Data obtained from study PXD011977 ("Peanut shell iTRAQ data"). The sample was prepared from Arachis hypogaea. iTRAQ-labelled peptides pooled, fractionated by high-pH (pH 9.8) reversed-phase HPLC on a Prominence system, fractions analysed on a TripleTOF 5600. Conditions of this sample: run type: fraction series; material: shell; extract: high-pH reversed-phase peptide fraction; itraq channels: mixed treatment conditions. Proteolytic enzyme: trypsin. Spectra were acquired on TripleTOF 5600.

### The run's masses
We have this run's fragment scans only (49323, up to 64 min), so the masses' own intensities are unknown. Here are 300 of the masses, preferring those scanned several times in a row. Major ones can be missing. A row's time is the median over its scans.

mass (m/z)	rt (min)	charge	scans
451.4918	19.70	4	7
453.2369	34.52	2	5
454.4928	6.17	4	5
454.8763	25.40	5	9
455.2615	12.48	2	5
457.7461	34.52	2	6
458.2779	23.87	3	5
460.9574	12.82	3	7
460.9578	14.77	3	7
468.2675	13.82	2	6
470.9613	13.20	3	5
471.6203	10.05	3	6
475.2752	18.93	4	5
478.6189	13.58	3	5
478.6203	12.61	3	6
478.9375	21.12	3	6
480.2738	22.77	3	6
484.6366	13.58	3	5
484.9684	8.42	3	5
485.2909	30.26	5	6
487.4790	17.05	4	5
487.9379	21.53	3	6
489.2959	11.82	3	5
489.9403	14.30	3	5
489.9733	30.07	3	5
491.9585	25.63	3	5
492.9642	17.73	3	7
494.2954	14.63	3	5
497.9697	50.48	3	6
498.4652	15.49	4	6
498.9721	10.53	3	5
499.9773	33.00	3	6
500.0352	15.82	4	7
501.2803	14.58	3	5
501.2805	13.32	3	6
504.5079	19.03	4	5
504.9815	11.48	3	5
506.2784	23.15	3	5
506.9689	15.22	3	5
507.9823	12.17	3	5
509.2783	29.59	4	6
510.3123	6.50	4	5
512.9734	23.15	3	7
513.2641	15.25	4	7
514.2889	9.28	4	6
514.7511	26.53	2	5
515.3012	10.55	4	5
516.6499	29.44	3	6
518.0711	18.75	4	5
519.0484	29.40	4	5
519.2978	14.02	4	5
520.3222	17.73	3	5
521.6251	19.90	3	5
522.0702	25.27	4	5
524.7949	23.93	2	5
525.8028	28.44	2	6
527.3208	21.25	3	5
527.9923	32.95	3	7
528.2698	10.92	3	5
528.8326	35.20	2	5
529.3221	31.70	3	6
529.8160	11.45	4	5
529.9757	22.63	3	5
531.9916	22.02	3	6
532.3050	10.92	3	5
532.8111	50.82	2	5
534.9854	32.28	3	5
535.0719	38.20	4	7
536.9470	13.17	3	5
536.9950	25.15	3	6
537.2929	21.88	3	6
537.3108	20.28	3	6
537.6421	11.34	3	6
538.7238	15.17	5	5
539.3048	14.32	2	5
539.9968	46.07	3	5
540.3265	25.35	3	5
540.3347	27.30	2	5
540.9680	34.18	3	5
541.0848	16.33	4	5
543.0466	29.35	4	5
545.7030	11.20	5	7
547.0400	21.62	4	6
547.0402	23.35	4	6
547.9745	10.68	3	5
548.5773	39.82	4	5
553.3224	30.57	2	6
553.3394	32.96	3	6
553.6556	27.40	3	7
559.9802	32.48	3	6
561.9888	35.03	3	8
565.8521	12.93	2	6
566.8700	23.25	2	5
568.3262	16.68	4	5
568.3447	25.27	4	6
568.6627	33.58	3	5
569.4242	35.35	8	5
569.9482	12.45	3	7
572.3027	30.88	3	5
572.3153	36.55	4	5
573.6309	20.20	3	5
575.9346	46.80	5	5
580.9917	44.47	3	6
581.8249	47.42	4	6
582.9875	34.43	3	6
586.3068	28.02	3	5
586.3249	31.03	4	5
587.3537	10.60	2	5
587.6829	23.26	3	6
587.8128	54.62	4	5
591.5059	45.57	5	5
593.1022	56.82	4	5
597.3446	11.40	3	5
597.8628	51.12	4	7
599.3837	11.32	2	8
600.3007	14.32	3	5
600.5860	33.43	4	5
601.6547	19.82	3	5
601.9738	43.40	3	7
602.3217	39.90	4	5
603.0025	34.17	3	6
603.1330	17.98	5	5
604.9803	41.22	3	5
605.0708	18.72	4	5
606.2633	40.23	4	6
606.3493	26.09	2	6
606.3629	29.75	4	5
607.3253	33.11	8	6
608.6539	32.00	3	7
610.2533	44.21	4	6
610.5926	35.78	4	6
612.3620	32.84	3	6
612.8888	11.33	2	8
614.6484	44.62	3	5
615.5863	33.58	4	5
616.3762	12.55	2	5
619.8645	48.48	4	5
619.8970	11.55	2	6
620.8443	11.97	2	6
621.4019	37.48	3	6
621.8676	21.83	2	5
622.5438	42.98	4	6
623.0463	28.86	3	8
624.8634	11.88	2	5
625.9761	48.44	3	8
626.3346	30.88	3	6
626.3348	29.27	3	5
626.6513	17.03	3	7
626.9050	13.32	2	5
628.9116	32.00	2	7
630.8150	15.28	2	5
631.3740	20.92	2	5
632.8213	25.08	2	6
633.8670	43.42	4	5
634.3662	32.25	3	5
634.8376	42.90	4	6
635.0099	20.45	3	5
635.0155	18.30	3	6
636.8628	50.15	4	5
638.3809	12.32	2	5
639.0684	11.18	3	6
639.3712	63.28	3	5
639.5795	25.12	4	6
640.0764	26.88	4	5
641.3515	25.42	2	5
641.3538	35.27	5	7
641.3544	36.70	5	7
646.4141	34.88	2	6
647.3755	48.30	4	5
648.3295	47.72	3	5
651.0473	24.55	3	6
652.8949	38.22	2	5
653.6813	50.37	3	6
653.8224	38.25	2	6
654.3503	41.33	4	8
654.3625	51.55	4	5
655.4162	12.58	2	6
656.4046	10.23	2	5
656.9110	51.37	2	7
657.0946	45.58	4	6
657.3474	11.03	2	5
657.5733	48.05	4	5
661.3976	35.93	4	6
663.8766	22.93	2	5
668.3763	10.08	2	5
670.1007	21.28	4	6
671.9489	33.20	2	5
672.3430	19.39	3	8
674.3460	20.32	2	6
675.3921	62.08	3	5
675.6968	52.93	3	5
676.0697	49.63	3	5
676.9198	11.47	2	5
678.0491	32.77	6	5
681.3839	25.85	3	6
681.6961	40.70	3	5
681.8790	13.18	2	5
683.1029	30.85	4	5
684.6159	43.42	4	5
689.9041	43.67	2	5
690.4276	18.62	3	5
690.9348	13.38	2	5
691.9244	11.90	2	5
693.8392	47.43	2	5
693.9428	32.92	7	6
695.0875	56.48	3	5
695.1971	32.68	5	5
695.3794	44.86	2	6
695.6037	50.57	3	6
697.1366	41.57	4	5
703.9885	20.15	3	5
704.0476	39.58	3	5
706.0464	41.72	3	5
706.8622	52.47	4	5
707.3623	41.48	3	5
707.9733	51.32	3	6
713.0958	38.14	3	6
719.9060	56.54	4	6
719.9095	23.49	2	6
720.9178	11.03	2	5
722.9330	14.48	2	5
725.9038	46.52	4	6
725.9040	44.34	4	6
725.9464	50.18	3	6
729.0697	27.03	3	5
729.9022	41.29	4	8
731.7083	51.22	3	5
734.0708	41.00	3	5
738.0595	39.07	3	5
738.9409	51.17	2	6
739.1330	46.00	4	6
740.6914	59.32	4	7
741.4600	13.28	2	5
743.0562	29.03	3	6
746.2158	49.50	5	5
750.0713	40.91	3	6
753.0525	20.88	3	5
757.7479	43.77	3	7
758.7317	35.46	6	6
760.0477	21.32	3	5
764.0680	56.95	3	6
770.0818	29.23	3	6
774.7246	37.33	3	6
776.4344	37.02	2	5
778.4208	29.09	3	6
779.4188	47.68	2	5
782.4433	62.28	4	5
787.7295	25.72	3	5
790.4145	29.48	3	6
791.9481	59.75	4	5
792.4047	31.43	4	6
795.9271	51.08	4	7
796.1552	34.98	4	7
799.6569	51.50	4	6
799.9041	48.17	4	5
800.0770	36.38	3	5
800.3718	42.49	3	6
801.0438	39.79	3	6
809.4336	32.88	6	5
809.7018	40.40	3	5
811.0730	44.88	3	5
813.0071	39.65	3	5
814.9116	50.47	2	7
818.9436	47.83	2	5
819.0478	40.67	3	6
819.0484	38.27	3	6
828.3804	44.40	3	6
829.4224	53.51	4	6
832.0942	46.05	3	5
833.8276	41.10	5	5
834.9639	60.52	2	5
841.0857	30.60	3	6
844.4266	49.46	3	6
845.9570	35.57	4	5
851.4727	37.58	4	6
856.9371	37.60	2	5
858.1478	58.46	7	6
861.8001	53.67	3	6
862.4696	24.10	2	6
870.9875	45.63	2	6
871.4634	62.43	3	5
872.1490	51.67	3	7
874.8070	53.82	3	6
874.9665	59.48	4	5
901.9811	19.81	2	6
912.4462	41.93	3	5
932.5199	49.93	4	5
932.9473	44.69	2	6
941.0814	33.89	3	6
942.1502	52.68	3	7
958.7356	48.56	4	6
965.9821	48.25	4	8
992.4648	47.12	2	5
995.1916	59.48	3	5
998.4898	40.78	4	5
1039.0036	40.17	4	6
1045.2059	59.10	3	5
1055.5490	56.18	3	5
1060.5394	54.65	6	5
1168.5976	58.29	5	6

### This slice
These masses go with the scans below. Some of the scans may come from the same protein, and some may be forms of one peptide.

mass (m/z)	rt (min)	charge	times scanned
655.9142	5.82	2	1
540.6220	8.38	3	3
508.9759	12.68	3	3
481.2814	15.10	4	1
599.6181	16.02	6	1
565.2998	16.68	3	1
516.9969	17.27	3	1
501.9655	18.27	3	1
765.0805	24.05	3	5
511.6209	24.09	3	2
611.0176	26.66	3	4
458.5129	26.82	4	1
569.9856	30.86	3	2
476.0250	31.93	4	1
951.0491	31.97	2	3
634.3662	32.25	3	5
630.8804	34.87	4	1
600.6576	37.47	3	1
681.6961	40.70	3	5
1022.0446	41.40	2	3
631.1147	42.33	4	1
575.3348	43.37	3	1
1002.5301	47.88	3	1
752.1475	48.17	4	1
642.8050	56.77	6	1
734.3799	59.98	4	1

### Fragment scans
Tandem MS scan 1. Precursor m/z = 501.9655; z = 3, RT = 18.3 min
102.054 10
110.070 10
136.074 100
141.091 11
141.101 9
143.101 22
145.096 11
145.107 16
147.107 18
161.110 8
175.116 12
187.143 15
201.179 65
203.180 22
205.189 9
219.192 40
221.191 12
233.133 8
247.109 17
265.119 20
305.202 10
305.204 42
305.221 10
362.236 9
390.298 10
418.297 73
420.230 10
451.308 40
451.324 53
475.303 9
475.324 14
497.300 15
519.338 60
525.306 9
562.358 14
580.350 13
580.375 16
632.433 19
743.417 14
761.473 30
Peaks accounted for:
| m/z | ion |
|---|---|
| 451.324 | y1 +K[iTRAQ8plex] |
| 580.350 | y2 +E |
| 743.417 | y3 +Y |
| 418.297 | b1 +[iTRAQ8plex]-I |
| 519.338 | b2 +T |
| 632.433 | b3 +I |
| 761.473 | b4 +E |
| 562.358 | y2-18 |
| 390.298 | a1 |
| 102.054 | imm(E) |
| 136.074 | imm(Y) |
Top hit: [iTRAQ8plex]-ITIEYEK[iTRAQ8plex] (0.99)

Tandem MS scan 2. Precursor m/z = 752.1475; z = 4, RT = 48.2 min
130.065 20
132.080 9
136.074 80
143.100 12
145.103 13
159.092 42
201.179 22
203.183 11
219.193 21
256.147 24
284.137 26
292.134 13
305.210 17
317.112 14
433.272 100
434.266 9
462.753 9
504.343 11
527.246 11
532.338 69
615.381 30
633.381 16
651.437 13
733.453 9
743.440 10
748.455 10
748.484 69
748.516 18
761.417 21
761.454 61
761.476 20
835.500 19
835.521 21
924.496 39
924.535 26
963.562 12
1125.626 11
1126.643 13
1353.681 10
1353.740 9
Peaks accounted for:
| m/z | ion |
|---|---|
| 651.437 | y3 +SK[iTRAQ8plex]L |
| 748.484 | y4 +P |
| 835.521 | y5 +S |
| 963.562 | y6 +Q |
| 1126.643 | y7 +Y |
| 433.272 | b1 +[iTRAQ8plex]-Q |
| 532.338 | b2 +V |
| 633.381 | b3 +T |
| 761.454 | b4 +Q |
| 924.496 | b5 +Y |
| 1353.681 | b9 |
| 615.381 | b3-18 |
| 743.440 | b4-18 |
| 504.343 | a2 |
| 733.453 | a4 |
| 284.137 | internal-PW |
| 136.074 | imm(Y) |
| 159.092 | imm(W) |
| 305.210 | intact tag |
Top hit: [iTRAQ8plex]-QVTQYISNDPWGWYQSPSK[iTRAQ8plex]L (0.99)

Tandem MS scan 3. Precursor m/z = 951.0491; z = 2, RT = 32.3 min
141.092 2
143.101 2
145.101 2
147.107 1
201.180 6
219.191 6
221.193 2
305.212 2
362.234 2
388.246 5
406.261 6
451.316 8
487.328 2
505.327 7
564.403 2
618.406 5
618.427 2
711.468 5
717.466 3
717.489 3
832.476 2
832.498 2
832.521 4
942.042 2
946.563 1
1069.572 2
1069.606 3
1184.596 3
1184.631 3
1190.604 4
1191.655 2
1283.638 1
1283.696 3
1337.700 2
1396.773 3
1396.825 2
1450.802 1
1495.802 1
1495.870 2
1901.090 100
Peaks accounted for:
| m/z | ion |
|---|---|
| 451.316 | y1 +K[iTRAQ8plex] |
| 564.403 | y2 +L |
| 711.468 | y3 +F |
| 1069.572 | y6 +NED |
| 1184.596 | y7 +D |
| 1283.696 | y8 +V |
| 1396.773 | y9 +L |
| 1495.802 | y10 +V |
| 406.261 | b1 +[iTRAQ8plex]-T |
| 505.327 | b2 +V |
| 618.406 | b3 +L |
| 717.489 | b4 +V |
| 832.498 | b5 +D |
| 946.563 | b6 +N |
| 1190.604 | b8 +ED |
| 1337.700 | b9 +F |
| 1450.802 | b10 +L |
| 942.042 | prec-18^2+ |
| 305.212 | intact tag |
Top hit: [iTRAQ8plex]-TVLVDNEDFLK[iTRAQ8plex] (0.99)

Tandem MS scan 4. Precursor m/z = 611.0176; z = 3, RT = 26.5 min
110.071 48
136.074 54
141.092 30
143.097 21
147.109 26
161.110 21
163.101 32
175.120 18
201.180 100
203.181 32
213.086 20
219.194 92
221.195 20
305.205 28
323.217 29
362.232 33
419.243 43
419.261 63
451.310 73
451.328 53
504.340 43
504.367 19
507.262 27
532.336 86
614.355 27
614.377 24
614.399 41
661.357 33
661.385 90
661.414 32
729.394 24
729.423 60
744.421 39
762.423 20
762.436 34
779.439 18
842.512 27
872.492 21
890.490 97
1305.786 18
Peaks accounted for:
| m/z | ion |
|---|---|
| 451.310 | y1 +K[iTRAQ8plex] |
| 614.377 | y2 +Y |
| 729.394 | y3 +D |
| 362.232 | b1 +[iTRAQ8plex]-G |
| 419.261 | b2 +G |
| 532.336 | b3 +L |
| 661.385 | b4 +E |
| 762.436 | b5 +T |
| 890.490 | b6 +Q |
| 744.421 | b5-18 |
| 872.492 | b6-18 |
| 504.340 | a3 |
| 136.074 | imm(Y) |
Top hit: [iTRAQ8plex]-GGLETQVLDYK[iTRAQ8plex] (0.95)

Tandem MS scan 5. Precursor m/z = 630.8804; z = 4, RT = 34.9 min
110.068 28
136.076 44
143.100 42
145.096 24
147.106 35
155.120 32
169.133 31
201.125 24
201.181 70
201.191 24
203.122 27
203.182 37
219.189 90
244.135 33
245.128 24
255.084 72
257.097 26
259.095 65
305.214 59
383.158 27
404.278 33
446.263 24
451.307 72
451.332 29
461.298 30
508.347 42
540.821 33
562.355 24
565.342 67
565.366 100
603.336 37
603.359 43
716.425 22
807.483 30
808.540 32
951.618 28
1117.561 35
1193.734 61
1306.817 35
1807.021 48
Peaks accounted for:
| m/z | ion |
|---|---|
| 508.347 | y2 +GK[iTRAQ8plex] |
| 565.366 | y3 +G |
| 807.483 | y5 +EL |
| 203.122 | a2 |
| 305.214 | intact tag |
Top hit: VMTAAAQLVK[iTRAQ8plex]PVSLELGGK[iTRAQ8plex] (0.60)

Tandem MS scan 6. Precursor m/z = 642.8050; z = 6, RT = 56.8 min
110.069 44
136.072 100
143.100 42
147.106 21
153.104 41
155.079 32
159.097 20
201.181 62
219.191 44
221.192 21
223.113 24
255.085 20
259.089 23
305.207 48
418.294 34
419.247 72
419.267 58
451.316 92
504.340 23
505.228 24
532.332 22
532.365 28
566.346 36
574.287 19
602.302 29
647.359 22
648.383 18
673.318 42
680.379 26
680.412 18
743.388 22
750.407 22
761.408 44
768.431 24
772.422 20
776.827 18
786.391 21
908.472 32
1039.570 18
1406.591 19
Peaks accounted for: none made
Top hit: unidentified

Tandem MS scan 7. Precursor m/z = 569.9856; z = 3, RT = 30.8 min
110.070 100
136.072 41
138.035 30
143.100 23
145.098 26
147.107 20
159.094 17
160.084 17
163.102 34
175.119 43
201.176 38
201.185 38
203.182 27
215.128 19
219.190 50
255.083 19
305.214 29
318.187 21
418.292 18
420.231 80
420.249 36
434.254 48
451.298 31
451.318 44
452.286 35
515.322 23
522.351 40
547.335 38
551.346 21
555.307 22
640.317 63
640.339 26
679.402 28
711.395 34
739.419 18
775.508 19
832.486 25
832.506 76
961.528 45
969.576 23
Peaks accounted for:
| m/z | ion |
|---|---|
| 175.119 | y1 +R |
| 515.322 | y4 +VQL |
| 832.506 | y7 +GFI |
| 969.576 | y8 +H |
| 640.317 | b3 +[iTRAQ8plex]-DYG |
| 555.307 | a2 |
| 110.070 | imm(H) |
| 305.214 | intact tag |
Top hit: [iTRAQ8plex]-DYGVHGFIVQLR (0.90)

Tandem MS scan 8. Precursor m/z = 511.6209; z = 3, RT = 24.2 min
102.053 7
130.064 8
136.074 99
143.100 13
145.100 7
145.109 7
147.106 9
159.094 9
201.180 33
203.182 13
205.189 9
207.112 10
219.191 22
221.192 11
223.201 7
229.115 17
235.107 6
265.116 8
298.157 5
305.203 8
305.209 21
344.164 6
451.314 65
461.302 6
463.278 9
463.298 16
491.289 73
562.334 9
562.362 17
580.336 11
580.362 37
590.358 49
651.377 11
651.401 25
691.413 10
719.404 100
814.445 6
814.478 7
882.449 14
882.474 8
Peaks accounted for:
| m/z | ion |
|---|---|
| 451.314 | y1 +K[iTRAQ8plex] |
| 580.362 | y2 +E |
| 651.401 | y3 +A |
| 814.445 | y4 +Y |
| 491.289 | b1 +[iTRAQ8plex]-W |
| 590.358 | b2 +V |
| 719.404 | b3 +E |
| 882.474 | b4 +Y |
| 463.298 | a1 |
| 562.362 | a2 |
| 691.413 | a3 |
| 207.112 | internal-YA-28 |
| 235.107 | internal-YA |
| 136.074 | imm(Y) |
| 159.094 | imm(W) |
Top hit: [iTRAQ8plex]-WVEYAEK[iTRAQ8plex] (0.99)

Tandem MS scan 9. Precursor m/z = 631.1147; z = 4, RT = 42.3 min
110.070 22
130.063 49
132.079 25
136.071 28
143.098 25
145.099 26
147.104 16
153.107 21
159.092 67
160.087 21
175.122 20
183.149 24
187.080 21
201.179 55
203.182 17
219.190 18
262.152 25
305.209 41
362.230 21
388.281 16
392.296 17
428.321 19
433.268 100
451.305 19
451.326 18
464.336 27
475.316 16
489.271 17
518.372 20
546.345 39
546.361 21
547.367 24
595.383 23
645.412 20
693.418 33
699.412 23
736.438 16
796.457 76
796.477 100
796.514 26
Peaks accounted for:
| m/z | ion |
|---|---|
| 175.122 | y1 +R |
| 489.271 | y4 +LSN |
| 699.412 | y6 +PI |
| 796.477 | y7 +P |
| 433.268 | b1 +[iTRAQ8plex]-Q |
| 546.361 | b2 +L |
| 693.418 | b3 +F |
| 159.092 | imm(W) |
| 305.209 | intact tag |
Top hit: [iTRAQ8plex]-QLFIDGEWK[iTRAQ8plex]PPILSNR (0.90)

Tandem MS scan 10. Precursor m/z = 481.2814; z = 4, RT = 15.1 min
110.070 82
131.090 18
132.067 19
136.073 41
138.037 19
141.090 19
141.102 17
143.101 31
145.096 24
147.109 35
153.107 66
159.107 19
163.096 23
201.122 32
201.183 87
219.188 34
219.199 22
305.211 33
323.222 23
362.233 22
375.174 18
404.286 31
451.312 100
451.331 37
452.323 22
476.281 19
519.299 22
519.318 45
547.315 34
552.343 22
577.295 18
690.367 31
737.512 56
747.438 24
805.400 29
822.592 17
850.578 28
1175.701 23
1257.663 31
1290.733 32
Peaks accounted for:
| m/z | ion |
|---|---|
| 451.312 | y1 +K[iTRAQ8plex] |
| 1175.701 | y7 |
| 1290.733 | y8 +D |
| 404.286 | b1 +[iTRAQ8plex]-V |
| 519.299 | b2 +D |
| 1257.663 | b8 |
| 305.211 | intact tag |
Top hit: [iTRAQ8plex]-VDLDQRPELTK[iTRAQ8plex] (0.99)

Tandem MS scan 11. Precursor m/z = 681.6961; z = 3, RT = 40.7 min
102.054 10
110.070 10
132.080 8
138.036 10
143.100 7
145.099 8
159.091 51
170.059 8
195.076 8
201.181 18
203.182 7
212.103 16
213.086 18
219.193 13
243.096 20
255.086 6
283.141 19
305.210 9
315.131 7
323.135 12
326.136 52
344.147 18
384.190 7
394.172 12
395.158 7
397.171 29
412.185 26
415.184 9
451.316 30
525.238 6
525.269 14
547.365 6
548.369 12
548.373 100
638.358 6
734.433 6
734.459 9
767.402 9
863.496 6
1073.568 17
Peaks accounted for:
| m/z | ion |
|---|---|
| 451.316 | y1 +K[iTRAQ8plex] |
| 548.369 | y2 +P |
| 734.459 | y3 +W |
| 863.496 | y4 +E |
| 243.096 | b2 +[Acetyl]-AE |
| 344.147 | b3 +T |
| 415.184 | b4 +A |
| 326.136 | b3-18 |
| 397.171 | b4-18 |
| 525.238 | b5-18 |
| 283.141 | internal-PNA |
| 315.131 | internal-NAE |
| 412.185 | internal-PNAE |
| 525.269 | internal-PNAEL |
| 102.054 | imm(E) |
| 159.091 | imm(W) |
Top hit: [Acetyl]-AETAQPNAELLEWPK[iTRAQ8plex] (0.99)

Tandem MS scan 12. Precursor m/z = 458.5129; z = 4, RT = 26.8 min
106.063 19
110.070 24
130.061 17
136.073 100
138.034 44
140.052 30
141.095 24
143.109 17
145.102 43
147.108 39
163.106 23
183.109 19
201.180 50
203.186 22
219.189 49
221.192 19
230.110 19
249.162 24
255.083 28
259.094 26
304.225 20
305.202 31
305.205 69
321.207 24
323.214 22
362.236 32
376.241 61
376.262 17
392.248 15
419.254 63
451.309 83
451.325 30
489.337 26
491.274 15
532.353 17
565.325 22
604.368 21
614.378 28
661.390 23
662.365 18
Same neutral mass as scan 4, in a different charge state and at about the same time. The peaks in common include that scan's b1, b2, b4 and y2.
Peaks accounted for:
| m/z | ion |
|---|---|
| 451.325 | y1 +K[iTRAQ8plex] |
| 614.378 | y2 +Y |
| 362.236 | b1 +[iTRAQ8plex]-G |
| 419.254 | b2 +G |
| 532.353 | b3 +L |
| 661.390 | b4 +E |
| 136.073 | imm(Y) |
Top hit: [iTRAQ8plex]-GGLETQVLDYK[iTRAQ8plex] (0.95)

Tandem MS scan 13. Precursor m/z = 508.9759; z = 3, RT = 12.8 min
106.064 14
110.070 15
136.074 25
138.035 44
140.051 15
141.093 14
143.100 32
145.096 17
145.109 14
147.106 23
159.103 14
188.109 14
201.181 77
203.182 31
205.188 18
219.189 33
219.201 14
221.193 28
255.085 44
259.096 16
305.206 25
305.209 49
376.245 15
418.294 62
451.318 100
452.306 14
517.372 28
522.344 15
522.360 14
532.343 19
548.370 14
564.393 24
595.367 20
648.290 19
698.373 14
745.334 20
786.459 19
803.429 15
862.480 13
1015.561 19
Peaks accounted for:
| m/z | ion |
|---|---|
| 451.318 | y1 +K[iTRAQ8plex] |
| 564.393 | y2 +L |
| 418.294 | b1 +[iTRAQ8plex]-L |
| 532.343 | b2 +N |
Top hit: [iTRAQ8plex]-LNSEGGVLK[iTRAQ8plex] (0.98)

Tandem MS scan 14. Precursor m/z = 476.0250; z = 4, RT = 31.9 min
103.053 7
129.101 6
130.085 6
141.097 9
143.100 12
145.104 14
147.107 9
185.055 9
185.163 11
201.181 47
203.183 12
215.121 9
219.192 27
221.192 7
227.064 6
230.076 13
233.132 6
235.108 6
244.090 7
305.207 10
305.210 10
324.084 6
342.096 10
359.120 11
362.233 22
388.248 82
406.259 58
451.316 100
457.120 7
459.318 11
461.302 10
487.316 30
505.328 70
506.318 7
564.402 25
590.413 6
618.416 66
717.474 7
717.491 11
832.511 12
The same neutral mass as scan 3, in a different charge state and at about the same time. Shared peaks include scan 3's b1, b2, b3, b4, b5, y1 and y2.
Peaks accounted for:
| m/z | ion |
|---|---|
| 451.316 | y1 +K[iTRAQ8plex] |
| 564.402 | y2 +L |
| 406.259 | b1 +[iTRAQ8plex]-T |
| 505.328 | b2 +V |
| 618.416 | b3 +L |
| 717.474 | b4 +V |
| 832.511 | b5 +D |
| 487.316 | b2-18 |
| 590.413 | a3 |
| 230.076 | internal-DN |
| 244.090 | internal-NE |
| 359.120 | internal-DNE |
| 305.210 | intact tag |
Top hit: [iTRAQ8plex]-TVLVDNEDFLK[iTRAQ8plex] (0.99)

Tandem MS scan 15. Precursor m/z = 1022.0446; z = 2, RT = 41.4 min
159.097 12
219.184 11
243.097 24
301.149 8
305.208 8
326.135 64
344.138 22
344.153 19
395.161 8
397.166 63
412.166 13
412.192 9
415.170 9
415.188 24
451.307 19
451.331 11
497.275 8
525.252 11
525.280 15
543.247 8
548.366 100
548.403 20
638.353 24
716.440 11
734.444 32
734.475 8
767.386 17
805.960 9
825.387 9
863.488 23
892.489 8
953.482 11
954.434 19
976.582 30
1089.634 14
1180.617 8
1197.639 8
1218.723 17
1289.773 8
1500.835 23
The same neutral mass as scan 11, at another charge. The peaks in common include that scan's b2, b4, y2, y3 and y4.
Peaks accounted for:
| m/z | ion |
|---|---|
| 548.366 | y2 +PK[iTRAQ8plex] |
| 734.444 | y3 +W |
| 863.488 | y4 +E |
| 976.582 | y5 +L |
| 1218.723 | y7 +EL |
| 1500.835 | y10 +PNA |
| 243.097 | b2 +[Acetyl]-AE |
| 415.188 | b4 +TA |
| 543.247 | b5 +Q |
| 825.387 | b8 +PNA |
| 954.434 | b9 +E |
| 716.440 | y3-18 |
| 805.960 | y11-18^2+ |
| 892.489 | y13-17^2+ |
| 326.135 | b3-18 |
| 397.166 | b4-18 |
| 638.353 | internal-PNAELL |
Top hit: [Acetyl]-AETAQPNAELLEWPK[iTRAQ8plex] (0.99)

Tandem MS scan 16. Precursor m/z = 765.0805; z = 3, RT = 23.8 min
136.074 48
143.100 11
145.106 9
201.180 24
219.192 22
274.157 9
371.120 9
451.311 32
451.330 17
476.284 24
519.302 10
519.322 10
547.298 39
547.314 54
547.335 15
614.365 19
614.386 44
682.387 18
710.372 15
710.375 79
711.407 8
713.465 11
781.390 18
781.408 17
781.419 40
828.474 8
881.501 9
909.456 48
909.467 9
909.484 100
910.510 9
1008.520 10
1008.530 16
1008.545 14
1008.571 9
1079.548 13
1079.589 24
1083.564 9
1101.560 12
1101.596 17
Peaks accounted for:
| m/z | ion |
|---|---|
| 451.311 | y1 +K[iTRAQ8plex] |
| 614.386 | y2 +Y |
| 828.474 | y4 +DV |
| 1101.560 | y7 +GTD |
| 909.484 | y14^2+ |
| 476.284 | b2 +[iTRAQ8plex]-GN |
| 547.314 | b3 +A |
| 710.375 | b4 +Y |
| 781.419 | b5 +A |
| 909.467 | b6 +Q |
| 1008.545 | b7 +V |
| 1079.589 | b8 +A |
| 1083.564 | y7-18 |
| 519.322 | a3 |
| 682.387 | a4 |
| 136.074 | imm(Y) |
Top hit: [iTRAQ8plex]-GNAYAQVAIGTDDVYK[iTRAQ8plex] (0.99)

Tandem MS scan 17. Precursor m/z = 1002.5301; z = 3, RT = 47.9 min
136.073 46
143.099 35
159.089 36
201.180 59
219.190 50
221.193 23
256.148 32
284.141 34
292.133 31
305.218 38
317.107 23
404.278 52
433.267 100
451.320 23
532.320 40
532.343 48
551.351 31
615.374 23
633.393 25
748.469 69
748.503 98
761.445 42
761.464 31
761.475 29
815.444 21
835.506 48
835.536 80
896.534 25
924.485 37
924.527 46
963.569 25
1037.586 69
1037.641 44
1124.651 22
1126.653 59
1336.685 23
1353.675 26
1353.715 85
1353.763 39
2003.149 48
The same neutral mass as scan 2, at another charge and at about the same time. Shared peaks include that scan's b1, b2, b3, b4, b9, y5, y6 and y7.
Peaks accounted for:
| m/z | ion |
|---|---|
| 835.506 | y5 |
| 963.569 | y6 +Q |
| 1126.653 | y7 +Y |
| 433.267 | b1 +[iTRAQ8plex]-Q |
| 532.343 | b2 +V |
| 633.393 | b3 +T |
| 761.445 | b4 +Q |
| 924.527 | b5 +Y |
| 1037.586 | b6 +I |
| 1353.675 | b9 +SND |
| 615.374 | b3-18 |
| 1336.685 | b9-17 |
| 317.107 | internal-SND |
| 159.089 | imm(W) |
Top hit: [iTRAQ8plex]-QVTQYISNDPWGWYQSPSK[iTRAQ8plex]L (0.99)

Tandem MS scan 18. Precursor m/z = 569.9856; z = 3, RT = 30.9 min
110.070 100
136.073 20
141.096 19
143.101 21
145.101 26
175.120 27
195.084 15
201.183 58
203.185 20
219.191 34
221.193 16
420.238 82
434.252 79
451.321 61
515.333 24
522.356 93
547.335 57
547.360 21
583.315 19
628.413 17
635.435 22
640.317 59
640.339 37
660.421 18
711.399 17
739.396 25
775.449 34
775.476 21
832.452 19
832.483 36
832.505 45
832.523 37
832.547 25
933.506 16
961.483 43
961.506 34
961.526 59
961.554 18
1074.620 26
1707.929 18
Same precursor as scan 7 and at about the same time. Recurring here: scan 7's b3, y1, y4 and y7.
Peaks accounted for:
| m/z | ion |
|---|---|
| 175.120 | y1 +R |
| 515.333 | y4 +VQL |
| 628.413 | y5 +I |
| 775.476 | y6 +F |
| 832.505 | y7 +G |
| 420.238 | b1 +[iTRAQ8plex]-D |
| 640.317 | b3 +YG |
| 739.396 | b4 +V |
| 711.399 | a4 |
| 110.070 | imm(H) |
Top hit: [iTRAQ8plex]-DYGVHGFIVQLR (0.99)

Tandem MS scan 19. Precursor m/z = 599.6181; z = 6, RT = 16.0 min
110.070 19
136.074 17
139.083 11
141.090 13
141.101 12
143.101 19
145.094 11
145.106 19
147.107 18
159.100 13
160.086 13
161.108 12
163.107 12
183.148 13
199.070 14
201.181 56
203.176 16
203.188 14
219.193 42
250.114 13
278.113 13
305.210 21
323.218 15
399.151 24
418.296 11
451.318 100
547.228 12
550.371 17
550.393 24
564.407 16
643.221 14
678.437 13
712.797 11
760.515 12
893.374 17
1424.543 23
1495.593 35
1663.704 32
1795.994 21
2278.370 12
Peaks accounted for:
| m/z | ion |
|---|---|
| 451.318 | y1 +K[iTRAQ8plex] |
| 550.393 | y2 +V |
| 760.515 | y4 +PI |
| 1424.543 | b12 |
| 1495.593 | b13 +A |
| 1663.704 | b15 +PA |
| 199.070 | b2-18 |
| 399.151 | internal-PADD |
| 643.221 | internal-PADDED |
| 110.070 | imm(H) |
Top hit: [Acetyl]-SSADPEHREEDEAPAPADDEDTGAQVAPIVK[iTRAQ8plex] (0.60)

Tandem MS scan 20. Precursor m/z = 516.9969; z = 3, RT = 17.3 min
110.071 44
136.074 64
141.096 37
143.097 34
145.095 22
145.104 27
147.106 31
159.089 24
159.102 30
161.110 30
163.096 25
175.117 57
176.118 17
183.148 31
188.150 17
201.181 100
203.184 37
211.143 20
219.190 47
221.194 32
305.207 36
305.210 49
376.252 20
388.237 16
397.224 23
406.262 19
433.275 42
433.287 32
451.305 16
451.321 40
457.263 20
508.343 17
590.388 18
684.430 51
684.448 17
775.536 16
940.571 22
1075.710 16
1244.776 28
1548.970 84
Peaks accounted for:
| m/z | ion |
|---|---|
| 175.117 | y1 +R |
| 684.430 | y5 |
| 433.275 | b1 +[iTRAQ8plex]-Q |
| 433.287 | b2^2+ +K[iTRAQ8plex] |
| 1075.710 | b4 +PI |
| 457.263 | y3-17 |
| 1244.776 | b5-17 |
Top hit: [iTRAQ8plex]-QK[iTRAQ8plex]PIWLR (0.95)

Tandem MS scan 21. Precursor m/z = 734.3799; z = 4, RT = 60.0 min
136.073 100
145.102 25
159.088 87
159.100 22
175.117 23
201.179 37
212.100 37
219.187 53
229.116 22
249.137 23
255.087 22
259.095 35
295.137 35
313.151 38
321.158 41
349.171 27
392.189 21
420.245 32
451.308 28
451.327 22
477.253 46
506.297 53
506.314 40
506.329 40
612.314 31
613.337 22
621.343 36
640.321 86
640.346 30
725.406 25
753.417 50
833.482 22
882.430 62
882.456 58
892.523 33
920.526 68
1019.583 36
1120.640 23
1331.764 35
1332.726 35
Peaks accounted for:
| m/z | ion |
|---|---|
| 175.117 | y1 +R |
| 506.314 | y4 +FLA |
| 621.343 | y5 +D |
| 833.482 | y7 +VI |
| 920.526 | y8 +S |
| 1019.583 | y9 +V |
| 1120.640 | y10 +T |
| 420.245 | b1 +[iTRAQ8plex]-D |
| 477.253 | b2 +G |
| 640.321 | b3 +Y |
| 753.417 | b4 +I |
| 882.456 | b5 +E |
| 313.151 | internal-PNT |
| 136.073 | imm(Y) |
Top hit: [iTRAQ8plex]-DGYIEWGDSYIPNTVSVIDFLAR (0.99)

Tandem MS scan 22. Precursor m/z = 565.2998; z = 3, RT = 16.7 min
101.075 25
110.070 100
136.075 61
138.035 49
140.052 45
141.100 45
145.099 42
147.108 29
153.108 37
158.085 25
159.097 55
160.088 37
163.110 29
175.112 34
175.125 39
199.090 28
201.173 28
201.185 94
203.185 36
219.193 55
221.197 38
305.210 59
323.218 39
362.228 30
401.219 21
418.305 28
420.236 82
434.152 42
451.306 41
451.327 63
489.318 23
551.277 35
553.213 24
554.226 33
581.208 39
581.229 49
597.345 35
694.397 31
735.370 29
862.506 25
Peaks accounted for:
| m/z | ion |
|---|---|
| 401.219 | y3 +PER |
| 597.345 | y5 +PV |
| 694.397 | y6 +P |
| 420.236 | b1 +[iTRAQ8plex]-D |
| 551.277 | b2 +M |
| 735.370 | b4 +PS |
Top hit: [iTRAQ8plex]-DMPSPPAPPVPER (0.90)

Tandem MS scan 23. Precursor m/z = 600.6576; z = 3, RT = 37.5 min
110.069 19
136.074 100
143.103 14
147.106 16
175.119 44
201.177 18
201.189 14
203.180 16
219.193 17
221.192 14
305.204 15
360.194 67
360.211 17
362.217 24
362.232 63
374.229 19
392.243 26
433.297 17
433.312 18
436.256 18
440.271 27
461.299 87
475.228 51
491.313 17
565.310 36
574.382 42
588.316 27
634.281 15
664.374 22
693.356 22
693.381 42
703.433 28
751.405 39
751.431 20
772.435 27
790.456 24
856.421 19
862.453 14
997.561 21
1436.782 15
Peaks accounted for:
| m/z | ion |
|---|---|
| 175.119 | y1 +R |
| 565.310 | y4 +YLN |
| 664.374 | y5 +V |
| 751.405 | y6 +S |
| 362.232 | b1 +[iTRAQ8plex]-G |
| 461.299 | b2 +V |
| 574.382 | b3 +L |
| 703.433 | b4 +E |
| 790.456 | b5 +S |
| 136.074 | imm(Y) |
Top hit: [iTRAQ8plex]-GVLESMQSVYLNR (0.99)

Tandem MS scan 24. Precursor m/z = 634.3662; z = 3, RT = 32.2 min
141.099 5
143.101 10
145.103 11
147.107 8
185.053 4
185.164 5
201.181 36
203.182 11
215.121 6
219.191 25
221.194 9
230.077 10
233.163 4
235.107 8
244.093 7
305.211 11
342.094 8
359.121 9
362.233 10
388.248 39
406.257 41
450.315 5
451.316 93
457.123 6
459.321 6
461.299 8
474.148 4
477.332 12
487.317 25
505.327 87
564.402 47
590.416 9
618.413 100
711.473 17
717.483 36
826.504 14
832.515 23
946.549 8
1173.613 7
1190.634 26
The same neutral mass as scan 14, in a different charge state and at about the same time. Recurring here: scan 14's b1, b2, b3, b4, b5, y1 and y2.
Peaks accounted for:
| m/z | ion |
|---|---|
| 451.316 | y1 +K[iTRAQ8plex] |
| 564.402 | y2 +L |
| 711.473 | y3 +F |
| 826.504 | y4 +D |
| 406.257 | b1 +[iTRAQ8plex]-T |
| 505.327 | b2 +V |
| 618.413 | b3 +L |
| 717.483 | b4 +V |
| 832.515 | b5 +D |
| 946.549 | b6 +N |
| 1190.634 | b8 +ED |
| 487.317 | b2-18 |
| 1173.613 | b8-17 |
| 477.332 | a2 |
| 590.416 | a3 |
| 230.077 | internal-DN |
| 244.093 | internal-NE |
| 359.121 | internal-DNE |
| 474.148 | internal-DNED |
| 305.211 | intact tag |
Top hit: [iTRAQ8plex]-TVLVDNEDFLK[iTRAQ8plex] (0.99)

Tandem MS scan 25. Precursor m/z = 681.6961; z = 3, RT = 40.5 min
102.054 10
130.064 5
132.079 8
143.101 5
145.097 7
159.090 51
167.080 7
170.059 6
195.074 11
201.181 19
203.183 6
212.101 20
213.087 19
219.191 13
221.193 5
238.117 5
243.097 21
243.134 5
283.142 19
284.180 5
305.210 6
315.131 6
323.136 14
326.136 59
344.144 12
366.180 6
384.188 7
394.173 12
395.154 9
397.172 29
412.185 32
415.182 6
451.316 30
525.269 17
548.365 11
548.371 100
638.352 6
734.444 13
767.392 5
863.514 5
Same precursor as scan 11 and at about the same time. Shared peaks include scan 11's b2, b3, b4, y1, y2 and y3.
Peaks accounted for:
| m/z | ion |
|---|---|
| 451.316 | y1 +K[iTRAQ8plex] |
| 548.371 | y2 +P |
| 734.444 | y3 +W |
| 243.097 | b2 +[Acetyl]-AE |
| 344.144 | b3 +T |
| 415.182 | b4 +A |
| 326.136 | b3-18 |
| 397.172 | b4-18 |
| 212.101 | internal-PN |
| 243.134 | internal-EL |
| 283.142 | internal-PNA |
| 315.131 | internal-NAE |
| 412.185 | internal-PNAE |
| 525.269 | internal-PNAEL |
| 638.352 | internal-PNAELL |
| 102.054 | imm(E) |
| 159.090 | imm(W) |
| 305.210 | intact tag |
Top hit: [Acetyl]-AETAQPNAELLEWPK[iTRAQ8plex] (0.90)

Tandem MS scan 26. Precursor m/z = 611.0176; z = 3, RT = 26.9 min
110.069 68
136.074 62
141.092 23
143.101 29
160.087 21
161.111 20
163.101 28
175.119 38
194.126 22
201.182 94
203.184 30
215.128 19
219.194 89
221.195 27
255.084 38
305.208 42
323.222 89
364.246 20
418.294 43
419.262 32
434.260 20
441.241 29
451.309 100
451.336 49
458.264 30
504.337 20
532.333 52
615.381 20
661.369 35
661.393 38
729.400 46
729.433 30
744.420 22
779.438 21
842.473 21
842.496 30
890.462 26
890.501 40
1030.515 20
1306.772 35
The same precursor as scan 4 and at about the same time. Shared peaks include that scan's b2, b3, b4, b6 and y3.
Peaks accounted for:
| m/z | ion |
|---|---|
| 729.400 | y3 +DYK[iTRAQ8plex] |
| 842.496 | y4 +L |
| 419.262 | b2 +[iTRAQ8plex]-GG |
| 532.333 | b3 +L |
| 661.393 | b4 +E |
| 890.501 | b6 +TQ |
| 744.420 | b5-18 |
| 504.337 | a3 |
| 136.074 | imm(Y) |
Top hit: [iTRAQ8plex]-GGLETQVLDYK[iTRAQ8plex] (0.95)

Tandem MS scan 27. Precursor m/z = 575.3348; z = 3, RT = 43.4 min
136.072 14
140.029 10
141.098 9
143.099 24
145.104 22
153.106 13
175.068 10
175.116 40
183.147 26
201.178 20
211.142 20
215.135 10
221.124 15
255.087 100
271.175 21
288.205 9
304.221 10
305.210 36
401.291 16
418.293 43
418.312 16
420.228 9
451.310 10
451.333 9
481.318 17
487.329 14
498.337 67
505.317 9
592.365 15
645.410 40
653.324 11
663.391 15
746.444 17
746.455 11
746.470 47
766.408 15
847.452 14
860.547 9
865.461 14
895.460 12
Peaks accounted for:
| m/z | ion |
|---|---|
| 175.116 | y1 +R |
| 288.205 | y2 +L |
| 401.291 | y3 +I |
| 498.337 | y4 +P |
| 645.410 | y5 +F |
| 746.455 | y6 +T |
| 418.293 | b1 +[iTRAQ8plex]-I |
| 592.365 | b3 +SS |
| 663.391 | b4 +A |
| 865.461 | b6 +N[Deamidated]S |
| 271.175 | y2-17 |
| 481.318 | y4-17 |
| 847.452 | b6-18 |
Top hit: [iTRAQ8plex]-ISSAN[Deamidated]SLTFPILR (0.95)

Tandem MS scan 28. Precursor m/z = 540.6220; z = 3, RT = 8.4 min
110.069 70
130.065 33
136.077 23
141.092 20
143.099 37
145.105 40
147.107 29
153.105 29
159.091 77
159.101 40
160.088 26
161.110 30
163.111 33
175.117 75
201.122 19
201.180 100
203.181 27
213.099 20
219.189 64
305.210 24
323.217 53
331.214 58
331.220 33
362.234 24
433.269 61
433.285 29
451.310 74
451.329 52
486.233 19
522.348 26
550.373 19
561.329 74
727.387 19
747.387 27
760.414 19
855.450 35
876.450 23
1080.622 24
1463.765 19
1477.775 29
Peaks accounted for:
| m/z | ion |
|---|---|
| 175.117 | y1 +R |
| 331.220 | y2 +R |
| 433.269 | b1 +[iTRAQ8plex]-Q |
| 561.329 | b2 +Q |
| 876.450 | b4 +WE |
| 727.387 | y6-17 |
| 159.091 | imm(W) |
| 305.210 | intact tag |
Top hit: [iTRAQ8plex]-QQWELQGDRR (0.85)

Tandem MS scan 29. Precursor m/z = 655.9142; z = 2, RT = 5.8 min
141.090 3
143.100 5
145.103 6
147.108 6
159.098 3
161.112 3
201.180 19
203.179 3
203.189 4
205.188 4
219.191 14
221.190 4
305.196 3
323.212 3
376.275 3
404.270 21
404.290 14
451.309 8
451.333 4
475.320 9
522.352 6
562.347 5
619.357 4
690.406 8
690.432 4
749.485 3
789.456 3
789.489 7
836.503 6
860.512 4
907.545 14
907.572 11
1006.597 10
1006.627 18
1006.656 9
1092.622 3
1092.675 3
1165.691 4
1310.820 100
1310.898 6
Peaks accounted for:
| m/z | ion |
|---|---|
| 451.309 | y1 +K[iTRAQ8plex] |
| 522.352 | y2 +A |
| 749.485 | y5 +GAV |
| 836.503 | y6 +S |
| 907.545 | y7 +A |
| 475.320 | b2 +[iTRAQ8plex]-VA |
| 562.347 | b3 +S |
| 690.406 | b5 +GA |
| 789.489 | b6 +V |
| 860.512 | b7 +A |
| 1310.820 | prec |
Top hit: [iTRAQ8plex]-VASGAVAK[iTRAQ8plex] (0.99)

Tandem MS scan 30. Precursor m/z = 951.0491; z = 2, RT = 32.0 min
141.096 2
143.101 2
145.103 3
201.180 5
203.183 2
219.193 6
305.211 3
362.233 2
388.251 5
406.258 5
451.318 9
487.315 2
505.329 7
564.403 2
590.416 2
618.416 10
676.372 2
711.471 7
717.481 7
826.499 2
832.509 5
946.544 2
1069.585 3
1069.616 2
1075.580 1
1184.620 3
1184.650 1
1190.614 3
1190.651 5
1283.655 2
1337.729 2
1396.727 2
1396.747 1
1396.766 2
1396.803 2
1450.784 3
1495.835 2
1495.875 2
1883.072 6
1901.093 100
The same precursor as scan 3 and at about the same time. Recurring here: scan 3's b8, b10, y1, y2, y3, y6, y7 and y9.
Peaks accounted for:
| m/z | ion |
|---|---|
| 451.318 | y1 +K[iTRAQ8plex] |
| 564.403 | y2 +L |
| 711.471 | y3 +F |
| 826.499 | y4 +D |
| 1069.585 | y6 +NE |
| 1184.620 | y7 +D |
| 1396.766 | y9 +LV |
| 1495.835 | y10 +V |
| 406.258 | b1 +[iTRAQ8plex]-T |
| 505.329 | b2 +V |
| 618.416 | b3 +L |
| 717.481 | b4 +V |
| 832.509 | b5 +D |
| 946.544 | b6 +N |
| 1190.614 | b8 +ED |
| 1450.784 | b10 +FL |
| 487.315 | b2-18 |
| 590.416 | a3 |
| 1901.093 | prec |
| 305.211 | intact tag |
Top hit: [iTRAQ8plex]-TVLVDNEDFLK[iTRAQ8plex] (0.99)

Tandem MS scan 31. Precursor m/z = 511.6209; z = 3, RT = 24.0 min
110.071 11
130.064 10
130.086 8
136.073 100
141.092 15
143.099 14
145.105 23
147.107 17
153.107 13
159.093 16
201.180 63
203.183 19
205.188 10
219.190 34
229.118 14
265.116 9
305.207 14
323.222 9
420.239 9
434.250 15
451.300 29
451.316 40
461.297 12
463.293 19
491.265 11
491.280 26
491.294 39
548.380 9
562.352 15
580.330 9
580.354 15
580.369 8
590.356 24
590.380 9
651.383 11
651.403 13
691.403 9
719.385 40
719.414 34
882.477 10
The same precursor as scan 8 and at about the same time. Recurring here: that scan's b1, b2, b3, b4, y1, y2 and y3.
Peaks accounted for:
| m/z | ion |
|---|---|
| 451.316 | y1 +K[iTRAQ8plex] |
| 580.354 | y2 +E |
| 651.403 | y3 +A |
| 491.294 | b1 +[iTRAQ8plex]-W |
| 590.356 | b2 +V |
| 719.414 | b3 +E |
| 882.477 | b4 +Y |
| 562.352 | y2-18 |
| 463.293 | a1 |
| 691.403 | a3 |
| 229.118 | internal-VE |
| 136.073 | imm(Y) |
| 159.093 | imm(W) |
Top hit: [iTRAQ8plex]-WVEYAEK[iTRAQ8plex] (0.99)

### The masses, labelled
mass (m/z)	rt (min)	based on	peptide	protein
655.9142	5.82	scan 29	[iTRAQ8plex]-VASGAVAK[iTRAQ8plex]	Chorismate synthase (A0A445BCY7)
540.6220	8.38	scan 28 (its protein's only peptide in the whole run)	[iTRAQ8plex]-QQWELQGDRR	Conglutin-7 (Q6PSU2) (rests on one peptide)
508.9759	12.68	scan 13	[iTRAQ8plex]-LNSEGGVLK[iTRAQ8plex]	2-oxoadipate dioxygenase/decarboxylase (A0A445D9A5)
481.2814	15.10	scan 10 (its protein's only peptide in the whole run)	[iTRAQ8plex]-VDLDQRPELTK[iTRAQ8plex]	Protein transport protein Sec24-like (A0A444YJC7) (rests on one peptide)
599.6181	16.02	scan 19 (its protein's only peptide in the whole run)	[Acetyl]-SSADPEHREEDEAPAPADDEDTGAQVAPIVK[iTRAQ8plex] (uncertain)	RanBD1 domain-containing protein (A0A444XUA6), if the peptide is right (rests on one peptide)
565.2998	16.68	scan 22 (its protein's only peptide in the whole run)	[iTRAQ8plex]-DMPSPPAPPVPER	Importin N-terminal domain-containing protein (A0A445A258) (rests on one peptide)
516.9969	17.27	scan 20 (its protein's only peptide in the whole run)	[iTRAQ8plex]-QK[iTRAQ8plex]PIWLR	Heat shock protein (A0A6B9VEY1) (rests on one peptide)
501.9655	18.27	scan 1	[iTRAQ8plex]-ITIEYEK[iTRAQ8plex]	Bet v I/Major latex protein domain-containing protein (A0A444YDS6)
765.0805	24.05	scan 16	[iTRAQ8plex]-GNAYAQVAIGTDDVYK[iTRAQ8plex]	Lactoylglutathione lyase (A0A445DJL0)
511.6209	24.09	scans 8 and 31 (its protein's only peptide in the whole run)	[iTRAQ8plex]-WVEYAEK[iTRAQ8plex]	NADH dehydrogenase [ubiquinone] 1 alpha subcomplex subunit 12 (A0A444ZEB4) (rests on one peptide)
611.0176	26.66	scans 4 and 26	[iTRAQ8plex]-GGLETQVLDYK[iTRAQ8plex]	Acyl-coenzyme A oxidase (A0A445ES50)
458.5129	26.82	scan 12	[iTRAQ8plex]-GGLETQVLDYK[iTRAQ8plex]	Acyl-coenzyme A oxidase (A0A445ES50)
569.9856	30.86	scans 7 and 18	[iTRAQ8plex]-DYGVHGFIVQLR	Acyl-coenzyme A oxidase (A0A445ES50)
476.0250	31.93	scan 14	[iTRAQ8plex]-TVLVDNEDFLK[iTRAQ8plex]	Lactoylglutathione lyase (A0A445DJL0)
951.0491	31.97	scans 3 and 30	[iTRAQ8plex]-TVLVDNEDFLK[iTRAQ8plex]	Lactoylglutathione lyase (A0A445DJL0)
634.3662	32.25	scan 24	[iTRAQ8plex]-TVLVDNEDFLK[iTRAQ8plex]	Lactoylglutathione lyase (A0A445DJL0)
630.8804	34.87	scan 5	VMTAAAQLVK[iTRAQ8plex]PVSLELGGK[iTRAQ8plex] (uncertain)	aminobutyraldehyde dehydrogenase (A0A445EPG6), if the peptide is right
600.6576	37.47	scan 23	[iTRAQ8plex]-GVLESMQSVYLNR	2-oxoadipate dioxygenase/decarboxylase (A0A445D9A5)
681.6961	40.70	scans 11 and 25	[Acetyl]-AETAQPNAELLEWPK[iTRAQ8plex]	Lactoylglutathione lyase (A0A445DJL0)
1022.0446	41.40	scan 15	[Acetyl]-AETAQPNAELLEWPK[iTRAQ8plex]	Lactoylglutathione lyase (A0A445DJL0)
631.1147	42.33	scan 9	[iTRAQ8plex]-QLFIDGEWK[iTRAQ8plex]PPILSNR	aminobutyraldehyde dehydrogenase (A0A445EPG6)
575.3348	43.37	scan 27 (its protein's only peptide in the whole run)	[iTRAQ8plex]-ISSAN[Deamidated]SLTFPILR	Conarachin (Q647H1) (rests on one peptide)
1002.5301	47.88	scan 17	[iTRAQ8plex]-QVTQYISNDPWGWYQSPSK[iTRAQ8plex]L	aminobutyraldehyde dehydrogenase (A0A445EPG6)
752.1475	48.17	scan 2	[iTRAQ8plex]-QVTQYISNDPWGWYQSPSK[iTRAQ8plex]L	aminobutyraldehyde dehydrogenase (A0A445EPG6)
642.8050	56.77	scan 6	unknown	-
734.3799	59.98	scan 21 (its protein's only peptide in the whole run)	[iTRAQ8plex]-DGYIEWGDSYIPNTVSVIDFLAR	Uncharacterized protein (A0A445CY69) (rests on one peptide)

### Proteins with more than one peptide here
- Scans 2, 9 and 17: 2 peptides of aminobutyraldehyde dehydrogenase (Ahy_A01g001790, A0A445EPG6). These scans cover residues 9-24 and 484-503 of its 503 residues. Scan 5 may belong here too.
- Scans 3, 11, 14, 15, 16, 24, 25 and 30: 3 peptides of Lactoylglutathione lyase (Ahy_A04g021207, A0A445DJL0). These scans cover residues 2-16, 218-233 and 274-284 of its 287 residues.
- Scans 4, 7, 12, 18 and 26: 2 peptides of Acyl-coenzyme A oxidase (Ahy_A01g002915, A0A445ES50). These scans cover residues 198-209 and 318-328 of its 668 residues.
- Scans 13 and 23: 2 peptides of 2-oxoadipate dioxygenase/decarboxylase (Ahy_A05g025738, A0A445D9A5). These scans cover residues 85-97 and 286-294 of its 390 residues.